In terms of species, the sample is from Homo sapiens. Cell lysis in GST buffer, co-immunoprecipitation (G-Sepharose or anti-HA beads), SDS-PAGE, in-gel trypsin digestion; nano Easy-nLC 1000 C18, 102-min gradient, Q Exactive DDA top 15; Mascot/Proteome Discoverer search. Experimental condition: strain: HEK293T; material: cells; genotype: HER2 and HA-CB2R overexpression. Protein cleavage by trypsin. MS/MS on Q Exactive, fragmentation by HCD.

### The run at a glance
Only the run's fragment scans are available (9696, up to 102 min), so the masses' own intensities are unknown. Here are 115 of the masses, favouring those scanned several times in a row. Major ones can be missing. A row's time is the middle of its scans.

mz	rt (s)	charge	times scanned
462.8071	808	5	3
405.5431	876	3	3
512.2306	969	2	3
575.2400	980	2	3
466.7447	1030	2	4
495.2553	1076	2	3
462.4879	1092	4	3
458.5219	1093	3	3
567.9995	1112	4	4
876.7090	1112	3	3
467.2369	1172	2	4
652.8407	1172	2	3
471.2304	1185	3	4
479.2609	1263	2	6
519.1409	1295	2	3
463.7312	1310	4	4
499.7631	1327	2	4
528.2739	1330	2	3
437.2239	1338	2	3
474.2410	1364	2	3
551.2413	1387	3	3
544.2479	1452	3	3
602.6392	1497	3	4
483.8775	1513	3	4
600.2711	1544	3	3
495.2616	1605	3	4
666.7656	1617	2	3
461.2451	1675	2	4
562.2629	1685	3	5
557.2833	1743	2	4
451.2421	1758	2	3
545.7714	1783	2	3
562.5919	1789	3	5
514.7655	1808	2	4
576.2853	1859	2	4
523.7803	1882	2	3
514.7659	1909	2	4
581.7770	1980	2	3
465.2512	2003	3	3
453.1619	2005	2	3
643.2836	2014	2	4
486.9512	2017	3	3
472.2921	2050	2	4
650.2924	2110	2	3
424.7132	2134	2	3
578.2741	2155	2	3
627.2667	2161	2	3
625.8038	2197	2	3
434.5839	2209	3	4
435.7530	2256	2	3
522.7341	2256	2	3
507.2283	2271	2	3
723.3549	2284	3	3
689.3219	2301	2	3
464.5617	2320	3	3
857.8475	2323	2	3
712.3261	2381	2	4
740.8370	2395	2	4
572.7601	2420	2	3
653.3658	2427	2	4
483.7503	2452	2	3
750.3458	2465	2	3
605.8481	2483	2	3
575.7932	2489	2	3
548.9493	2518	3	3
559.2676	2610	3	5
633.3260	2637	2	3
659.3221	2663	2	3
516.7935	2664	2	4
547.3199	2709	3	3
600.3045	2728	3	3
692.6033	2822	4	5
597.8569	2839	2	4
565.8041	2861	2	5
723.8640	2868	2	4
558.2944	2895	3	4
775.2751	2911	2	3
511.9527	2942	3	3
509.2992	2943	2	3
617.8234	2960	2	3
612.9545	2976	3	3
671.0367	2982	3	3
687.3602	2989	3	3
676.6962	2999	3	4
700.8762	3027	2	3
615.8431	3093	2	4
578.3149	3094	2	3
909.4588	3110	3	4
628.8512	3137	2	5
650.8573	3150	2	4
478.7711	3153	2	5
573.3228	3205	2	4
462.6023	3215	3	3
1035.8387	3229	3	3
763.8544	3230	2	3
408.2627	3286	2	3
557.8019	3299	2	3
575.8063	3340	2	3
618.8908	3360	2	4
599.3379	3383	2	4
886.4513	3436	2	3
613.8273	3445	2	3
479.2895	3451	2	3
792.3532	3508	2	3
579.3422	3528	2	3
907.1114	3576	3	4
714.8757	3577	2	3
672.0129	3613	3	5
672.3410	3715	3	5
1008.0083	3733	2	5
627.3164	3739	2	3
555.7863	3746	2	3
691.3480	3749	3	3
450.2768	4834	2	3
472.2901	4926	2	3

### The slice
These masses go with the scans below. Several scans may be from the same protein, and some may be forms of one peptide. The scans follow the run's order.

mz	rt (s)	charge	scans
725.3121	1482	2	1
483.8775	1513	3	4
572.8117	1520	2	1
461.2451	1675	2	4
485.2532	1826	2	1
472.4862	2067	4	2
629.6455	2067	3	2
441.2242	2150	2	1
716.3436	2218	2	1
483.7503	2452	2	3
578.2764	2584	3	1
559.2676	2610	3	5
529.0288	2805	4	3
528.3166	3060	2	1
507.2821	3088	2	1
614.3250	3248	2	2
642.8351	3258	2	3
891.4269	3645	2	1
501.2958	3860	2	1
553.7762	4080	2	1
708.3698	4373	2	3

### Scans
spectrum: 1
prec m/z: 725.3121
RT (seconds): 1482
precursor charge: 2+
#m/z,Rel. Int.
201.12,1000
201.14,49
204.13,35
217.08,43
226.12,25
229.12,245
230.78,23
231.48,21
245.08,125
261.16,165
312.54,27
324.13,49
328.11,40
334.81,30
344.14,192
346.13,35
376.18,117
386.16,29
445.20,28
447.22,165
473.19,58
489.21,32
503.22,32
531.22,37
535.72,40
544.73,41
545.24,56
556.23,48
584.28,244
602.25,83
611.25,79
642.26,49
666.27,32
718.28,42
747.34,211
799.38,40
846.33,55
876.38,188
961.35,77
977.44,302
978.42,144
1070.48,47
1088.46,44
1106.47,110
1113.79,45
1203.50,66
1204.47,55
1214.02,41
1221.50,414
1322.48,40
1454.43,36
Peptide matches:
#1 DIDETEYHADGGK	99%
Matched peaks:
- y2, 204.13
- y3, 261.16
- y4, 376.18
- y5, 447.22
- y6, 584.28
- y7, 747.34
- y8, 876.38
- y9, 977.44
- y9++, 489.21
- y10, 1106.47
- y11, 1221.50
- y11++, 611.25
- b2, 229.12
- b3, 344.14
- b4, 473.19
- y10-H2O, 1088.46
- y10-H2O++, 544.73
- y10-NH3++, 545.24
- y11-H2O, 1203.50
- y11-NH3, 1204.47
- y11-H2O++, 602.25
- b5-H2O, 556.23
- a2, 201.12
- internal DE-CO, 217.08
- internal DE, 245.08
- internal HAD, 324.13
- internal DET-H2O, 328.11
- internal DET, 346.13
- internal TEYH, 531.22

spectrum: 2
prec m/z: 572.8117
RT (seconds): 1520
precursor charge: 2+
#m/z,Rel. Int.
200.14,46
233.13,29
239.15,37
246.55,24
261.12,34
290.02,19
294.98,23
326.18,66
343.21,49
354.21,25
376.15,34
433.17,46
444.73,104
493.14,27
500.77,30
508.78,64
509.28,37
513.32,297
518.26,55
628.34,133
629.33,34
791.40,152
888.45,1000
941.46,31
Peptide matches:
#1 GAKPYDGIPAR	99%
Matched peaks:
- y3, 343.21
- y5, 513.32
- y6, 628.34
- y7, 791.40
- y8, 888.45
- y8++, 444.73
- y9++, 508.78
- b4, 354.21
- y3-NH3, 326.18
- b3-H2O, 239.15
- internal AK, 200.14
- internal PY-CO, 233.13
- internal PY, 261.12
- internal PYD, 376.15
- internal PYDG, 433.17

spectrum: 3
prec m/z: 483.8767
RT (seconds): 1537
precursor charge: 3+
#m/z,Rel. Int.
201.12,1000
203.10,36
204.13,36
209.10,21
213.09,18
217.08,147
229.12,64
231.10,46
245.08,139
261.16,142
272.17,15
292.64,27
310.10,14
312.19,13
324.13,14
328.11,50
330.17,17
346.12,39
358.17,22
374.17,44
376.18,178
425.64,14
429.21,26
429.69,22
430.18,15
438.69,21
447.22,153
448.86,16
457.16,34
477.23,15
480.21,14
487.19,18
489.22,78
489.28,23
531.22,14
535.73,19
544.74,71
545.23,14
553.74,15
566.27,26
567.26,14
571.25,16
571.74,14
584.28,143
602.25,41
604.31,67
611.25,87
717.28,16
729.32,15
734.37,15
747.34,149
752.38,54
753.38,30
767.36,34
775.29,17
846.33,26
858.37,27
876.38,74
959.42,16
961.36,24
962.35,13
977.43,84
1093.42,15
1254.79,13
Same neutral mass as scan 1, at another charge. Shared peaks include scan 1's y4, y5, y6, y7, y8, y9, y9++ and y11++.
Peptide matches:
#1 DIDETEYHADGGK	99%
Matched peaks:
- y2, 204.13
- y3, 261.16
- y4, 376.18
- y5, 447.22
- y6, 584.28
- y6++, 292.64
- y7, 747.34
- y7++, 374.17
- y8, 876.38
- y8++, 438.69
- y9, 977.43
- y9++, 489.22
- y10++, 553.74
- y11++, 611.25
- b2, 229.12
- y4-H2O, 358.17
- y5-H2O, 429.21
- y6-H2O, 566.27
- y8-H2O, 858.37
- y8-H2O++, 429.69
- y8-NH3++, 430.18
- y9-H2O, 959.42
- y9-H2O++, 480.21
- y10-H2O++, 544.74
- y10-NH3++, 545.23
- y11-H2O++, 602.25
- a2, 201.12
- internal ET-CO, 203.10
- internal HA, 209.10
- internal ET-H2O, 213.09
- internal DE-CO, 217.08
- internal ET, 231.10
- internal DE, 245.08
- internal HAD, 324.13
- internal DET-H2O, 328.11
- internal DET, 346.12
- internal YHAD, 487.19
- internal TEYH, 531.22

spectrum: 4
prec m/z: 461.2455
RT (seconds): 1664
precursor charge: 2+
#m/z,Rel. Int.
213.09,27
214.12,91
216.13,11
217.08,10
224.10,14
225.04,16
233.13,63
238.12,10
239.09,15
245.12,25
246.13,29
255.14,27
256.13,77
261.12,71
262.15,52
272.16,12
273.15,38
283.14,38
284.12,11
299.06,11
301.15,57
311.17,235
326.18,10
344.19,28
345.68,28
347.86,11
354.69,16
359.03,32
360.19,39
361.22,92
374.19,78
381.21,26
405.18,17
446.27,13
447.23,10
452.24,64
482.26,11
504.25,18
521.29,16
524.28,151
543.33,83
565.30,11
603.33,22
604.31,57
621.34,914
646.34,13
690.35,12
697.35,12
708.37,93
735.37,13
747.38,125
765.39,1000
Peptide matches:
#1 GVGSPYVSR	99%
Matched peaks:
- y2, 262.15
- y3, 361.22
- y4, 524.28
- y5, 621.34
- y5++, 311.17
- y6, 708.37
- y6++, 354.69
- y7, 765.39
- b3, 214.12
- b4, 301.15
- y2-NH3, 245.12
- y3-NH3, 344.19
- y5-H2O, 603.33
- y5-NH3, 604.31
- y6-H2O, 690.35
- y6-H2O++, 345.68
- y7-H2O++, 374.19
- b4-H2O, 283.14
- a4, 273.15
- p-H2O++, 452.24
- internal PY-CO, 233.13
- internal PY, 261.12
- internal PYV, 360.19
- internal GSPY, 405.18
- internal SPYV, 447.23

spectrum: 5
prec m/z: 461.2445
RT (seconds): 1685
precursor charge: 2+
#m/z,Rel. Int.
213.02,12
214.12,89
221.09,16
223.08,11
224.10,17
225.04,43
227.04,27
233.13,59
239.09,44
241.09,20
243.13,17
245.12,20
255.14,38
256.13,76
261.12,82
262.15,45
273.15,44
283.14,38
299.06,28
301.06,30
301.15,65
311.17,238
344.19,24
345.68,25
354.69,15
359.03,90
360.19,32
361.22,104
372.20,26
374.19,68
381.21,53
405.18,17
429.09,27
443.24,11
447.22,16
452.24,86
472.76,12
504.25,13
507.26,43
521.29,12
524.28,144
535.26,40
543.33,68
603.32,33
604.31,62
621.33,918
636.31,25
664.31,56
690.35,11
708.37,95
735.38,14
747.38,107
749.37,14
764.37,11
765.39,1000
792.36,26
Same precursor as scan 4 and at about the same time. Shared peaks include that scan's y2, y3, y4, y5, y5++, y6, y6++ and y7.
Peptide matches:
#1 GVGSPYVSR	99%
Matched peaks:
- y2, 262.15
- y3, 361.22
- y4, 524.28
- y5, 621.33
- y5++, 311.17
- y6, 708.37
- y6++, 354.69
- y7, 765.39
- b3, 214.12
- b4, 301.15
- y2-NH3, 245.12
- y3-NH3, 344.19
- y5-H2O, 603.32
- y5-NH3, 604.31
- y6-H2O, 690.35
- y6-H2O++, 345.68
- y7-H2O++, 374.19
- b4-H2O, 283.14
- a4, 273.15
- p-H2O++, 452.24
- internal PY-CO, 233.13
- internal PY, 261.12
- internal PYV, 360.19
- internal GSPY, 405.18
- internal SPYV, 447.22

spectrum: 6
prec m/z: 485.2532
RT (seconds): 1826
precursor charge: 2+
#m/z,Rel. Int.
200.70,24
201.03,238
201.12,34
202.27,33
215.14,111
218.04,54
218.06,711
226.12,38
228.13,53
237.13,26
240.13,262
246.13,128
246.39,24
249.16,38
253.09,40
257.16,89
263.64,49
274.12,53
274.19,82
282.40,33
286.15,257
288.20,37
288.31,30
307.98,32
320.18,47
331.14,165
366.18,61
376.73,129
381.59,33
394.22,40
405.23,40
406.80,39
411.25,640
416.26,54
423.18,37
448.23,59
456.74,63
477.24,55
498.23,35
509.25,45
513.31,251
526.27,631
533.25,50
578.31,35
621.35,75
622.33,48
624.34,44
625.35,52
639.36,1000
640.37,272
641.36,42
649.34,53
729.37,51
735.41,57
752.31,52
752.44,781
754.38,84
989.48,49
Peptide matches:
#1 GC(cam)LLDHVR	99%
Matched peaks:
- y2, 274.19
- y3, 411.25
- y4, 526.27
- y4++, 263.64
- y5, 639.36
- y5++, 320.18
- y6, 752.44
- y6++, 376.73
- y7++, 456.74
- b2, 218.06
- b3, 331.14
- y2-NH3, 257.16
- y3-NH3, 394.22
- y4-NH3, 509.25
- y5-H2O, 621.35
- y5-NH3, 622.33
- y6-NH3, 735.41
- y7-NH3++, 448.23
- internal HV, 237.13
- internal C(cam)L-CO, 246.13
- internal DH, 253.09
- internal C(cam)L, 274.12
- internal LDH, 366.18

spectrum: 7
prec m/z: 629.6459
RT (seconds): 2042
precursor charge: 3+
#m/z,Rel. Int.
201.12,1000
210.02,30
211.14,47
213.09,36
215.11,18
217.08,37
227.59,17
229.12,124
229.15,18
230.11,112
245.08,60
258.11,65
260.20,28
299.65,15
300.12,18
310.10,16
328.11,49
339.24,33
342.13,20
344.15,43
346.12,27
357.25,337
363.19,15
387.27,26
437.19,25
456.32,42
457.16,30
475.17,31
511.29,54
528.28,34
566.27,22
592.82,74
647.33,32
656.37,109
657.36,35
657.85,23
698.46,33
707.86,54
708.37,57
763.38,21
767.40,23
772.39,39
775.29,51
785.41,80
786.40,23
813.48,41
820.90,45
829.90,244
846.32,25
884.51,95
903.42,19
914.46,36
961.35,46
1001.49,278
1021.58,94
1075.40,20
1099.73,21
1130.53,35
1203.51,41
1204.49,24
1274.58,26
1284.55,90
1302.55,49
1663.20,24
Compared with scan 1, this peptide measures about 437.31 Da heavier. Recurring here: that scan's b2 and b3. Shifted by that mass, divided by the ion's charge: that scan's y3 to 698.46 (y7 here), y4 to 813.48 (y8 here), y5 to 884.51 (y9 here), y6 to 1021.58 (y10 here), y9++ to 707.86 (y13++ here).
Peptide matches:
#1 DIDETEYHADGGKVPIK	99%
Matched peaks:
- y2, 260.20
- y3, 357.25
- y4, 456.32
- y7, 698.46
- y8, 813.48
- y9, 884.51
- y10, 1021.58
- y10++, 511.29
- y11++, 592.82
- y13++, 707.86
- y14++, 772.39
- y15++, 829.90
- b2, 229.12
- b3, 344.15
- y3-H2O, 339.24
- y14-H2O++, 763.38
- y15-H2O++, 820.90
- a2, 201.12
- internal PI, 211.14
- internal DE-CO, 217.08
- internal DE, 245.08
- internal DET-H2O, 328.11
- internal DET, 346.12
- internal DETE, 475.17
- y13++ M+1, 708.37

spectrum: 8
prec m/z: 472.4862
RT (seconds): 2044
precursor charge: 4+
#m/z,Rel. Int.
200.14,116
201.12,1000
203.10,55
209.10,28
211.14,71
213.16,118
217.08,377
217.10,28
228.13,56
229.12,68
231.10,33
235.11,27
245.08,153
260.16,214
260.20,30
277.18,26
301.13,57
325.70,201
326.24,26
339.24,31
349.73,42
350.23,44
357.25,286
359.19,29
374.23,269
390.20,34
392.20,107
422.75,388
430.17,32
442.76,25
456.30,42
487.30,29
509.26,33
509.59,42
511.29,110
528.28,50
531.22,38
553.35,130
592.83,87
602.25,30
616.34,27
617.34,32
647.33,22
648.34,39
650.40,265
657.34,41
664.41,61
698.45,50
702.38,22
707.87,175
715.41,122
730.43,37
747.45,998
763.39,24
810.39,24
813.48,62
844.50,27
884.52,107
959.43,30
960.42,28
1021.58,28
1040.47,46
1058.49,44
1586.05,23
Same neutral mass as scan 7, in a different charge state and at about the same time. Shared peaks include that scan's y3, y7, y8, y9, y10, y10++, y11++ and y13++.
Peptide matches:
#1 DIDETEYHADGGKVPIK	99%
Matched peaks:
- y2, 260.20
- y3, 357.25
- y7, 698.45
- y7++, 349.73
- y8, 813.48
- y9, 884.52
- y9++, 442.76
- y10, 1021.58
- y10++, 511.29
- y11++, 592.83
- y12++, 657.34
- y13++, 707.87
- b2, 229.12
- y3-H2O, 339.24
- y12-H2O++, 648.34
- y14-H2O++, 763.39
- a2, 201.12
- internal EYH, 430.17
- internal TEYH, 531.22

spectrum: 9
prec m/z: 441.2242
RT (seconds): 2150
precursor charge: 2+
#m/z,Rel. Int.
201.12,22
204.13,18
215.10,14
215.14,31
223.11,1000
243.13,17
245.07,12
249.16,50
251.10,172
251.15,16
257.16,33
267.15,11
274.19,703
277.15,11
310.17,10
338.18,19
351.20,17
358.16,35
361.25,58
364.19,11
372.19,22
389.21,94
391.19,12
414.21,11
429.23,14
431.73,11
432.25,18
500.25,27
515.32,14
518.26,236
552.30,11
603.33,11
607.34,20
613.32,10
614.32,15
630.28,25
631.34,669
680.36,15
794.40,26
Peptide matches:
#1 SYLEDVR	99%
Matched peaks:
- y2, 274.19
- y3, 389.21
- y4, 518.26
- y5, 631.34
- y6, 794.40
- b2, 251.10
- b3, 364.19
- y2-NH3, 257.16
- y3-NH3, 372.19
- y4-H2O, 500.25
- y5-NH3, 614.32
- a2, 223.11
- internal DV, 215.10
- internal LE-CO, 215.14
- internal LE, 243.13
- internal ED, 245.07
- internal YL-CO, 249.16
- internal YL, 277.15
- internal LED, 358.16

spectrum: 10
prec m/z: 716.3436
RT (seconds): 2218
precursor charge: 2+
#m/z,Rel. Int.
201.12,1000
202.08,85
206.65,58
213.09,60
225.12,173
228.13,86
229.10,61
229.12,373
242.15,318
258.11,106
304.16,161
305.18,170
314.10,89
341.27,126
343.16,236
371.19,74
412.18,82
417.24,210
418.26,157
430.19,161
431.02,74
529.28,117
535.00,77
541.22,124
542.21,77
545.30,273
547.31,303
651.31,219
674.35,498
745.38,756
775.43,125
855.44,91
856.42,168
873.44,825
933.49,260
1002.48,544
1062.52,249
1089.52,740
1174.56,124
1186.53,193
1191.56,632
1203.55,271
Peptide matches:
#1 DLNSEQAEQLER	99%
Matched peaks:
- y2, 304.16
- y3, 417.24
- y4, 545.30
- y5, 674.35
- y6, 745.38
- y7, 873.44
- y8, 1002.48
- y9, 1089.52
- y10, 1203.55
- b2, 229.12
- b3, 343.16
- b4, 430.19
- y7-NH3, 856.42
- y10-NH3, 1186.53
- b4-H2O, 412.18
- b5-H2O, 541.22
- b5-NH3, 542.21
- a2, 201.12
- internal NS, 202.08
- internal LN, 228.13
- internal QL, 242.15
- internal EQ, 258.11
- internal EQL, 371.19

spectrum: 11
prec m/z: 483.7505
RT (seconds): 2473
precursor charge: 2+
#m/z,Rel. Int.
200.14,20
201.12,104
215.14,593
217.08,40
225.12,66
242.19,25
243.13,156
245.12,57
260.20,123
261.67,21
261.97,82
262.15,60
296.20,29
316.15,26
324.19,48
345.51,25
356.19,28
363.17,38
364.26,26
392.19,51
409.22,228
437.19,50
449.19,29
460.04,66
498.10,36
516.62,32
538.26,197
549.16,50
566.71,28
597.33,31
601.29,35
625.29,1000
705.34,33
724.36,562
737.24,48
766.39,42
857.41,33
Peptide matches:
#1 ELVSEFSR	99%
Matched peaks:
- y2, 262.15
- y3, 409.22
- y4, 538.26
- y5, 625.29
- y6, 724.36
- b2, 243.13
- b6, 705.34
- y2-NH3, 245.12
- y3-NH3, 392.19
- b2-H2O, 225.12
- b3-H2O, 324.19
- a2, 215.14
- internal SE, 217.08

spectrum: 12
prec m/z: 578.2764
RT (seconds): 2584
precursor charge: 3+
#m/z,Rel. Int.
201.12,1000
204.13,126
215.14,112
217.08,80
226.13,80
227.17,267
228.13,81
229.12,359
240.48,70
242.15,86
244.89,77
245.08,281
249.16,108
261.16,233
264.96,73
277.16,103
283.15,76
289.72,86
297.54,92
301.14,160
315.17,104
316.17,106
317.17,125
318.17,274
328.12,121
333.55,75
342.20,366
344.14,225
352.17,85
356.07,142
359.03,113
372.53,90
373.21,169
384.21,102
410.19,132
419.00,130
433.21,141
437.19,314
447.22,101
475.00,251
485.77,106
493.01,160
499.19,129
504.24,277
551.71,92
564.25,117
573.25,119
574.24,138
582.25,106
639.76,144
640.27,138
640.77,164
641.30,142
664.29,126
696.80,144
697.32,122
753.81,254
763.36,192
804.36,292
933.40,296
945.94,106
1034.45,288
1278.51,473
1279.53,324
Peptide matches:
#1 LLDIDETEYHAD(cam)GGK	35%
#2 LLDIDETEYHADGGK(cam)	30%
#3 LLDIDETEYH(cam)ADGGK	5%
#4 anything else	30%
Matched peaks (first sequence):
- y2, 204.13
- y3, 261.16
- y4, 433.21
- y5, 504.24
- y6, 641.30
- y7, 804.36
- y8, 933.40
- y9, 1034.45
- y10++, 582.25
- y11, 1278.51
- y11++, 639.76
- y13++, 753.81
- b2, 227.17
- b3, 342.20
- y10-H2O++, 573.25
- internal DID, 344.14

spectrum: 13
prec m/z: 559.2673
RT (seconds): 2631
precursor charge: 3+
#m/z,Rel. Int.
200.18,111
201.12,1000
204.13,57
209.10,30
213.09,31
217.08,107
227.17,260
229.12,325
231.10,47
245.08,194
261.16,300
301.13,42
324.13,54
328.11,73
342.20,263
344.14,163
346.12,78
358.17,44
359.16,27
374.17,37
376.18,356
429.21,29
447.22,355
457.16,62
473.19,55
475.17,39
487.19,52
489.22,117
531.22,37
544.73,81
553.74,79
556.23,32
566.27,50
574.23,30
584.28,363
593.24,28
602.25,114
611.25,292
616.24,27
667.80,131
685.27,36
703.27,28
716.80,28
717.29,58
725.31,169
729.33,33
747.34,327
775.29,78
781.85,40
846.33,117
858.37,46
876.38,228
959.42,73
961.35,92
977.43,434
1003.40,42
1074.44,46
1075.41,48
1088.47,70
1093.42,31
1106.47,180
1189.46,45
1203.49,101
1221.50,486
Relative to scan 1, this peptide measures about 226.17 Da heavier. Recurring here: that scan's y6, y7, y8, y9, y9++, y10, y11 and y11++.
Peptide matches:
#1 LLDIDETEYHADGGK	99%
Matched peaks:
- y2, 204.13
- y3, 261.16
- y4, 376.18
- y5, 447.22
- y6, 584.28
- y7, 747.34
- y7++, 374.17
- y8, 876.38
- y9, 977.43
- y9++, 489.22
- y10, 1106.47
- y10++, 553.74
- y11, 1221.50
- y11++, 611.25
- y12++, 667.80
- y13++, 725.31
- y14++, 781.85
- b2, 227.17
- b3, 342.20
- y4-NH3, 359.16
- y5-H2O, 429.21
- y6-H2O, 566.27
- y7-H2O, 729.33
- y8-H2O, 858.37
- y9-H2O, 959.42
- y10-H2O, 1088.47
- y10-H2O++, 544.73
- y11-H2O, 1203.49
- y11-H2O++, 602.25
- internal LD-CO, 201.12
- internal HA, 209.10
- internal ET-H2O, 213.09
- internal DE-CO, 217.08
- internal LD, 229.12
- internal ET, 231.10
- internal DE, 245.08
- internal YH, 301.13
- internal HAD, 324.13
- internal DET-H2O, 328.11
- internal DID, 344.14
- internal DET, 346.12
- internal DIDE, 473.19
- internal DETE, 475.17
- internal YHAD, 487.19
- internal TEYH, 531.22

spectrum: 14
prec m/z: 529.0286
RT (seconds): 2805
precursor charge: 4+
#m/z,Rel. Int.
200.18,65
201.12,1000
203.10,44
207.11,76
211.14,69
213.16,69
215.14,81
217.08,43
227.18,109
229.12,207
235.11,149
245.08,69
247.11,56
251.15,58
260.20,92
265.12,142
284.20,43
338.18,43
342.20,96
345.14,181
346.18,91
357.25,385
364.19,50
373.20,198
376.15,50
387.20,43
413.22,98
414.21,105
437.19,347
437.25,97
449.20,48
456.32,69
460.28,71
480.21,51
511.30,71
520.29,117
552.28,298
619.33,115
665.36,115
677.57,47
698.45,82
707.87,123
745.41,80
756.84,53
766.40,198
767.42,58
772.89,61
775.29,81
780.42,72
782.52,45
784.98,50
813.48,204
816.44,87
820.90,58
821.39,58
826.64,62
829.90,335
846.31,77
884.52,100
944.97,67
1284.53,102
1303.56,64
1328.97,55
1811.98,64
Against scan 7, the neutral mass is about 226.17 Da heavier. The peaks in common include that scan's y3, y4, y7, y8, y9, y10++, y13++ and y15++.
Peptide matches:
#1 LLDIDETEYHADGGKVPIK	99%
Matched peaks:
- y2, 260.20
- y3, 357.25
- y4, 456.32
- y7, 698.45
- y8, 813.48
- y9, 884.52
- y10++, 511.30
- y13++, 707.87
- y15++, 829.90
- b2, 227.18
- b3, 342.20
- y5-NH3++, 284.20
- y15-H2O++, 820.90
- y15-NH3++, 821.39

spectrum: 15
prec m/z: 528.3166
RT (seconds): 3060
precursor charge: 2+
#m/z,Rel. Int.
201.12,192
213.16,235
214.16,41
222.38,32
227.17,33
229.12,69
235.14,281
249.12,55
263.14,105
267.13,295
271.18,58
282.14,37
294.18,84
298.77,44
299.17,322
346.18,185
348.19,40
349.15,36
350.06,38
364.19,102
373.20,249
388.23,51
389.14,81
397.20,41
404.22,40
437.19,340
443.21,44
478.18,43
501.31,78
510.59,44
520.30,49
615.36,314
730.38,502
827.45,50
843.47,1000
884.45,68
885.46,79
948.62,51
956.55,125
Peptide matches:
#1 VLLDNLNVR	99%
Matched peaks:
- y3, 388.23
- y4, 501.31
- y5, 615.36
- y6, 730.38
- y7, 843.47
- y8, 956.55
- b2, 213.16
- internal LD-CO, 201.12
- internal LL, 227.17
- internal LD, 229.12

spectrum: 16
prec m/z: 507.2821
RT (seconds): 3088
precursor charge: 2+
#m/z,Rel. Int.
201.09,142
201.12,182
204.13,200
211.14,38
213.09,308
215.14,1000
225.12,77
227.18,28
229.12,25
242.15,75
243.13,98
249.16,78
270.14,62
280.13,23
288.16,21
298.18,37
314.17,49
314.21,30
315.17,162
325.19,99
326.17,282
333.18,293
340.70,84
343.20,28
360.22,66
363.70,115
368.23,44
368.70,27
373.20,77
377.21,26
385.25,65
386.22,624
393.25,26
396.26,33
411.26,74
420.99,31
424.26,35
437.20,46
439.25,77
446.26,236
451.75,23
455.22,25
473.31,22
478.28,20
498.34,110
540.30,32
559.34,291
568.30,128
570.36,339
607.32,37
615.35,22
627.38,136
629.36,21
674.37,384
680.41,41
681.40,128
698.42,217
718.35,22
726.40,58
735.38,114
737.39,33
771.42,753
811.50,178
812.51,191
Peptide matches:
#1 EIPDLLEK(cam)	45%
#2 EIPDLLE(cam)K	25%
#3 anything else	30%
Matched peaks (first sequence):
- y1, 204.13
- y2, 333.18
- y3, 446.26
- y4, 559.34
- y5, 674.37
- y6, 771.42
- y6++, 386.22
- b2, 243.13
- b4, 455.22
- b5, 568.30
- y2-H2O, 315.17
- y6-H2O++, 377.21
- b2-H2O, 225.12
- b4-H2O, 437.20
- a2, 215.14
- a5, 540.30
- internal DL-CO, 201.12
- internal IP, 211.14
- internal PD, 213.09
- internal LL, 227.18
- internal DL, 229.12
- internal IPD, 326.17
- internal IPDL, 439.25

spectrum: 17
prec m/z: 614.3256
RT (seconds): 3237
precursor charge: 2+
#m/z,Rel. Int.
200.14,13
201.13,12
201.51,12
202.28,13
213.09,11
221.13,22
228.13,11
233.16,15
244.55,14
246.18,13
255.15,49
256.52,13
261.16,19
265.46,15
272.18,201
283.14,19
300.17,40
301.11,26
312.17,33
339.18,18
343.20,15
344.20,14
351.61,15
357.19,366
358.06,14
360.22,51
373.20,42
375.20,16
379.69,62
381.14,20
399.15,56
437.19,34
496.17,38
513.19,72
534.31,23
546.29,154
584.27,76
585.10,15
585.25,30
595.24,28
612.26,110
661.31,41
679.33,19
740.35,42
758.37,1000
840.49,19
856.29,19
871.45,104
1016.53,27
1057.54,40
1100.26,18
Peptide matches:
#1 GIWIPDGENVK	99%
Matched peaks:
- y2, 246.18
- y3, 360.22
- y5, 546.29
- y6, 661.31
- y7, 758.37
- y7++, 379.69
- y8, 871.45
- y9, 1057.54
- b3, 357.19
- y3-NH3, 343.20
- y7-H2O, 740.35
- b3-H2O, 339.18
- internal PD, 213.09
- internal IW-CO, 272.18
- internal IW, 300.17
- internal GEN, 301.11
- internal PDGE, 399.15
- internal PDGEN, 513.19
- internal PDGENV, 612.26

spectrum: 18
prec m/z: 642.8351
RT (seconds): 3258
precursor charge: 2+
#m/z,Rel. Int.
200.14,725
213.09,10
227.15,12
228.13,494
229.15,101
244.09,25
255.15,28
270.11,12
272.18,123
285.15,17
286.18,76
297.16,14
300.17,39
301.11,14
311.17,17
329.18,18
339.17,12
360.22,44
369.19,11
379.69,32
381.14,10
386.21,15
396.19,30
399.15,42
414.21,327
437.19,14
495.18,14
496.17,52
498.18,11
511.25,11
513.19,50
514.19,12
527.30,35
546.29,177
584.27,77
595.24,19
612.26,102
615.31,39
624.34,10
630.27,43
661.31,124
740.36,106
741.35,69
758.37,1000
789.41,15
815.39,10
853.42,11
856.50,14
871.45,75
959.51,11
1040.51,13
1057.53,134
Against scan 17, this peptide measures about 57.02 Da heavier. The peaks in common include that scan's y3, y5, y6, y7, y7++, y8 and y9. Moved by the same mass: scan 17's b3 to 414.21.
Peptide matches:
#1 (cam)-GIWIPDGENVK	75%
#2 anything else	25%
Matched peaks:
- y3, 360.22
- y5, 546.29
- y6, 661.31
- y7, 758.37
- y7++, 379.69
- y8, 871.45
- y9, 1057.53
- b2, 228.13
- b3, 414.21
- b4, 527.30
- y2-NH3, 229.15
- y7-H2O, 740.36
- y7-NH3, 741.35
- y9-NH3, 1040.51
- a2, 200.14
- internal PD, 213.09
- internal EN, 244.09
- internal PDG, 270.11
- internal IW-CO, 272.18
- internal IW, 300.17
- internal GEN, 301.11
- internal PDGE, 399.15
- internal PDGEN, 513.19
- internal PDGENV, 612.26

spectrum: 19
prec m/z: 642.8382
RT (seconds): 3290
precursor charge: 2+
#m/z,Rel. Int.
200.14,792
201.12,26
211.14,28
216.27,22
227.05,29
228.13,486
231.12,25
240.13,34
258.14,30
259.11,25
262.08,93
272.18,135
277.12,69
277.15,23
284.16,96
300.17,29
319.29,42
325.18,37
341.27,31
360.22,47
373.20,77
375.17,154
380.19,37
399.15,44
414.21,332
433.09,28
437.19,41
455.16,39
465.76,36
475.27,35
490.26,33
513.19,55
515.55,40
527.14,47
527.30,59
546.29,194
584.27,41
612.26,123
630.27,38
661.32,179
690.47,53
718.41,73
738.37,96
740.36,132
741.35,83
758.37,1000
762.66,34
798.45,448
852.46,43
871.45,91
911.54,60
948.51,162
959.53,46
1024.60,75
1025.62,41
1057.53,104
Against scan 17, the neutral mass is about 57.03 Da heavier. Recurring here: scan 17's y3, y5, y6, y7, y8 and y9. Shifted by that mass: that scan's b3 to 414.21.
Peptide matches:
#1 (cam)-GIWIPDGENVK	70%
#2 anything else	30%
Matched peaks:
- y3, 360.22
- y5, 546.29
- y6, 661.32
- y7, 758.37
- y8, 871.45
- y9, 1057.53
- b2, 228.13
- b3, 414.21
- b4, 527.30
- y7-H2O, 740.36
- y7-NH3, 741.35
- a2, 200.14
- internal IP, 211.14
- internal IW-CO, 272.18
- internal IW, 300.17
- internal PDGE, 399.15
- internal PDGEN, 513.19
- internal PDGENV, 612.26

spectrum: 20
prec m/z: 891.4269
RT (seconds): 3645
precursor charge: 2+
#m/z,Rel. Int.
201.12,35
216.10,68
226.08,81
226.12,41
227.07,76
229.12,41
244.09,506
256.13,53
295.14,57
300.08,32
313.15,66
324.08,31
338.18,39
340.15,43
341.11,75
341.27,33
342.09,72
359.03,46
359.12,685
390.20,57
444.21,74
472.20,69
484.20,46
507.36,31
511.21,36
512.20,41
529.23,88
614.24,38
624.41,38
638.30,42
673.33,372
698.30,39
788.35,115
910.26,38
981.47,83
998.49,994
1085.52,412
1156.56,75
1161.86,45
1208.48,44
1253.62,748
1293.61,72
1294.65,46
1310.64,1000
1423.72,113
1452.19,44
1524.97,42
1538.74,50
Peptide matches:
#1 NEDLGPASPLDSTFYR	99%
Matched peaks:
- y2, 338.18
- y5, 673.33
- y6, 788.35
- y8, 998.49
- y9, 1085.52
- y10, 1156.56
- y11, 1253.62
- y12, 1310.64
- y13, 1423.72
- y14, 1538.74
- b2, 244.09
- b3, 359.12
- b4, 472.20
- b5, 529.23
- y8-NH3, 981.47
- y12-NH3, 1293.61
- b2-H2O, 226.08
- b2-NH3, 227.07
- b3-H2O, 341.11
- b3-NH3, 342.09
- b5-H2O, 511.21
- b5-NH3, 512.20
- a2, 216.10
- a4, 444.21
- internal DL-CO, 201.12
- internal GPA, 226.12
- internal DL, 229.12
- internal PAS, 256.13
- internal GPAS, 313.15

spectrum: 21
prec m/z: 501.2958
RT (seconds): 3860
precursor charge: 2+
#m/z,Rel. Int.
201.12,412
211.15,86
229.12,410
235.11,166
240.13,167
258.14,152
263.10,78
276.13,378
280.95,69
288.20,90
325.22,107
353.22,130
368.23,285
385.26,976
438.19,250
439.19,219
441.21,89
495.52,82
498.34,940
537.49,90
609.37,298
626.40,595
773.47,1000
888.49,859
Peptide matches:
#1 LDFQLPLR	95%
Matched peaks:
- y2, 288.20
- y3, 385.26
- y4, 498.34
- y5, 626.40
- y6, 773.47
- y7, 888.49
- b2, 229.12
- y3-NH3, 368.23
- y5-NH3, 609.37
- a2, 201.12
- internal LP, 211.15
- internal DF-CO, 235.11
- internal DF, 263.10
- internal FQ, 276.13

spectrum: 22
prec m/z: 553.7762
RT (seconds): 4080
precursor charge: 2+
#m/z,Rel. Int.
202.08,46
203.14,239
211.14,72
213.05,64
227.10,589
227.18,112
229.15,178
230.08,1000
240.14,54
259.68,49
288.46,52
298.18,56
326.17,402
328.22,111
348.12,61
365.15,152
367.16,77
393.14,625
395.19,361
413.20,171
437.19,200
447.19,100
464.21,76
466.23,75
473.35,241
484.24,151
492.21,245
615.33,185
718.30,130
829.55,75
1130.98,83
Peptide matches:
#1 DNYVPEVSAL	99%
Matched peaks:
- y2, 203.14
- y6, 615.33
- b2, 230.08
- b3, 393.14
- b4, 492.21
- b6, 718.30
- b2-NH3, 213.05
- a2, 202.08
- a3, 365.15
- internal PE, 227.10
- internal VPE, 326.17
- internal PEVS, 413.20
- internal PEVSA, 484.24

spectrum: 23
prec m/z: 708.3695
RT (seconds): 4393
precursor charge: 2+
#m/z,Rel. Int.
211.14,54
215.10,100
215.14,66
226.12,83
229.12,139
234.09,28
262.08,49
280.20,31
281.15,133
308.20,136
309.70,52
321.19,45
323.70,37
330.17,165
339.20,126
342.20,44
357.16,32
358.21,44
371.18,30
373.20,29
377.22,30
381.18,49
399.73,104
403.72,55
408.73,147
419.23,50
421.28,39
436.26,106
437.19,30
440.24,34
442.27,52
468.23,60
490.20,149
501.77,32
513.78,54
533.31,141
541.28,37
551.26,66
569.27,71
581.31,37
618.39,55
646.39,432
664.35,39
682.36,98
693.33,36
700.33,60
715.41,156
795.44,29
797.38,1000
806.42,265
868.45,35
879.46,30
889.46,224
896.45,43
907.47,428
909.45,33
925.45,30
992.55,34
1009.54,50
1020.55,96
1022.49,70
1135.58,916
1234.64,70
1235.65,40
Peptide matches:
#1 LPQPPIC(cam)TIDVY	98%
Matched peaks:
- y2, 281.15
- b2, 211.14
- b3, 339.20
- b4, 436.26
- b5, 533.31
- b6, 646.39
- b7, 806.42
- b8, 907.47
- b9, 1020.55
- b10, 1135.58
- b3-H2O, 321.19
- b4-NH3, 419.23
- b8-H2O, 889.46
- a6, 618.39
- a9, 992.55
- internal DV, 215.10
- internal TI, 215.14
- internal PQ, 226.12
- internal ID, 229.12
- internal C(cam)T-CO, 234.09
- internal C(cam)T, 262.08
- internal PPI, 308.20
- internal TID, 330.17
- internal PIC(cam), 371.18
- internal PPIC(cam), 468.23
- internal C(cam)TID, 490.20
- internal PPIC(cam)T, 569.27
- internal PPIC(cam)TI, 682.36
- internal PQPPIC(cam), 693.33
- internal PIC(cam)TID, 700.33

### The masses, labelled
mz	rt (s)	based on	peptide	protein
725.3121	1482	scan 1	DIDETEYHADGGK	ERBB2
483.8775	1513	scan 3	DIDETEYHADGGK	ERBB2
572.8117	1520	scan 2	GAKPYDGIPAR	ERBB2
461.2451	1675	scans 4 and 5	GVGSPYVSR	ERBB2
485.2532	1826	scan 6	GC(cam)LLDHVR	ERBB2
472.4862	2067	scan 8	DIDETEYHADGGKVPIK	ERBB2
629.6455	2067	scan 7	DIDETEYHADGGKVPIK	ERBB2
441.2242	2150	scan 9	SYLEDVR	ERBB2
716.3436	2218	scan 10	DLNSEQAEQLER	FAM98B
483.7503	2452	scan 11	ELVSEFSR	ERBB2
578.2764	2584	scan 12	LLDIDETEYHAD(cam)GGK (only a guess)	ERBB2, if the peptide is right
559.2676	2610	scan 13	LLDIDETEYHADGGK	ERBB2
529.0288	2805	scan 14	LLDIDETEYHADGGKVPIK	ERBB2
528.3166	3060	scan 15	VLLDNLNVR	DDOST
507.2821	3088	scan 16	EIPDLLEK(cam) (only a guess)	ERBB2 (or a close relative), if the peptide is right
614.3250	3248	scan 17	GIWIPDGENVK	ERBB2
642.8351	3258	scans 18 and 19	(cam)-GIWIPDGENVK (uncertain)	ERBB2, if the peptide is right
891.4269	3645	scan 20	NEDLGPASPLDSTFYR	ERBB2
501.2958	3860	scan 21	LDFQLPLR	TARS1 (or a close relative)
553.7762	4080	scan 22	DNYVPEVSAL	RPS17
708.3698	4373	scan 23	LPQPPIC(cam)TIDVY	ERBB2 (or a close relative)

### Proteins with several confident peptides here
- Scans 1, 2, 3, 4, 5, 6, 7, 8, 9, 11, 13, 14, 17, 20 and 23: 12 peptides of Receptor tyrosine-protein kinase erbB-2 (ERBB2, P04626). These scans cover residues 737-747, 776-784, 804-811, 834-840, 869-887, 919-929, 941-952, 971-978 and 991-1006 of its 1255 residues. 1 of the peptides could also come from a close relative. Scans 12, 16, 18 and 19 may belong here too.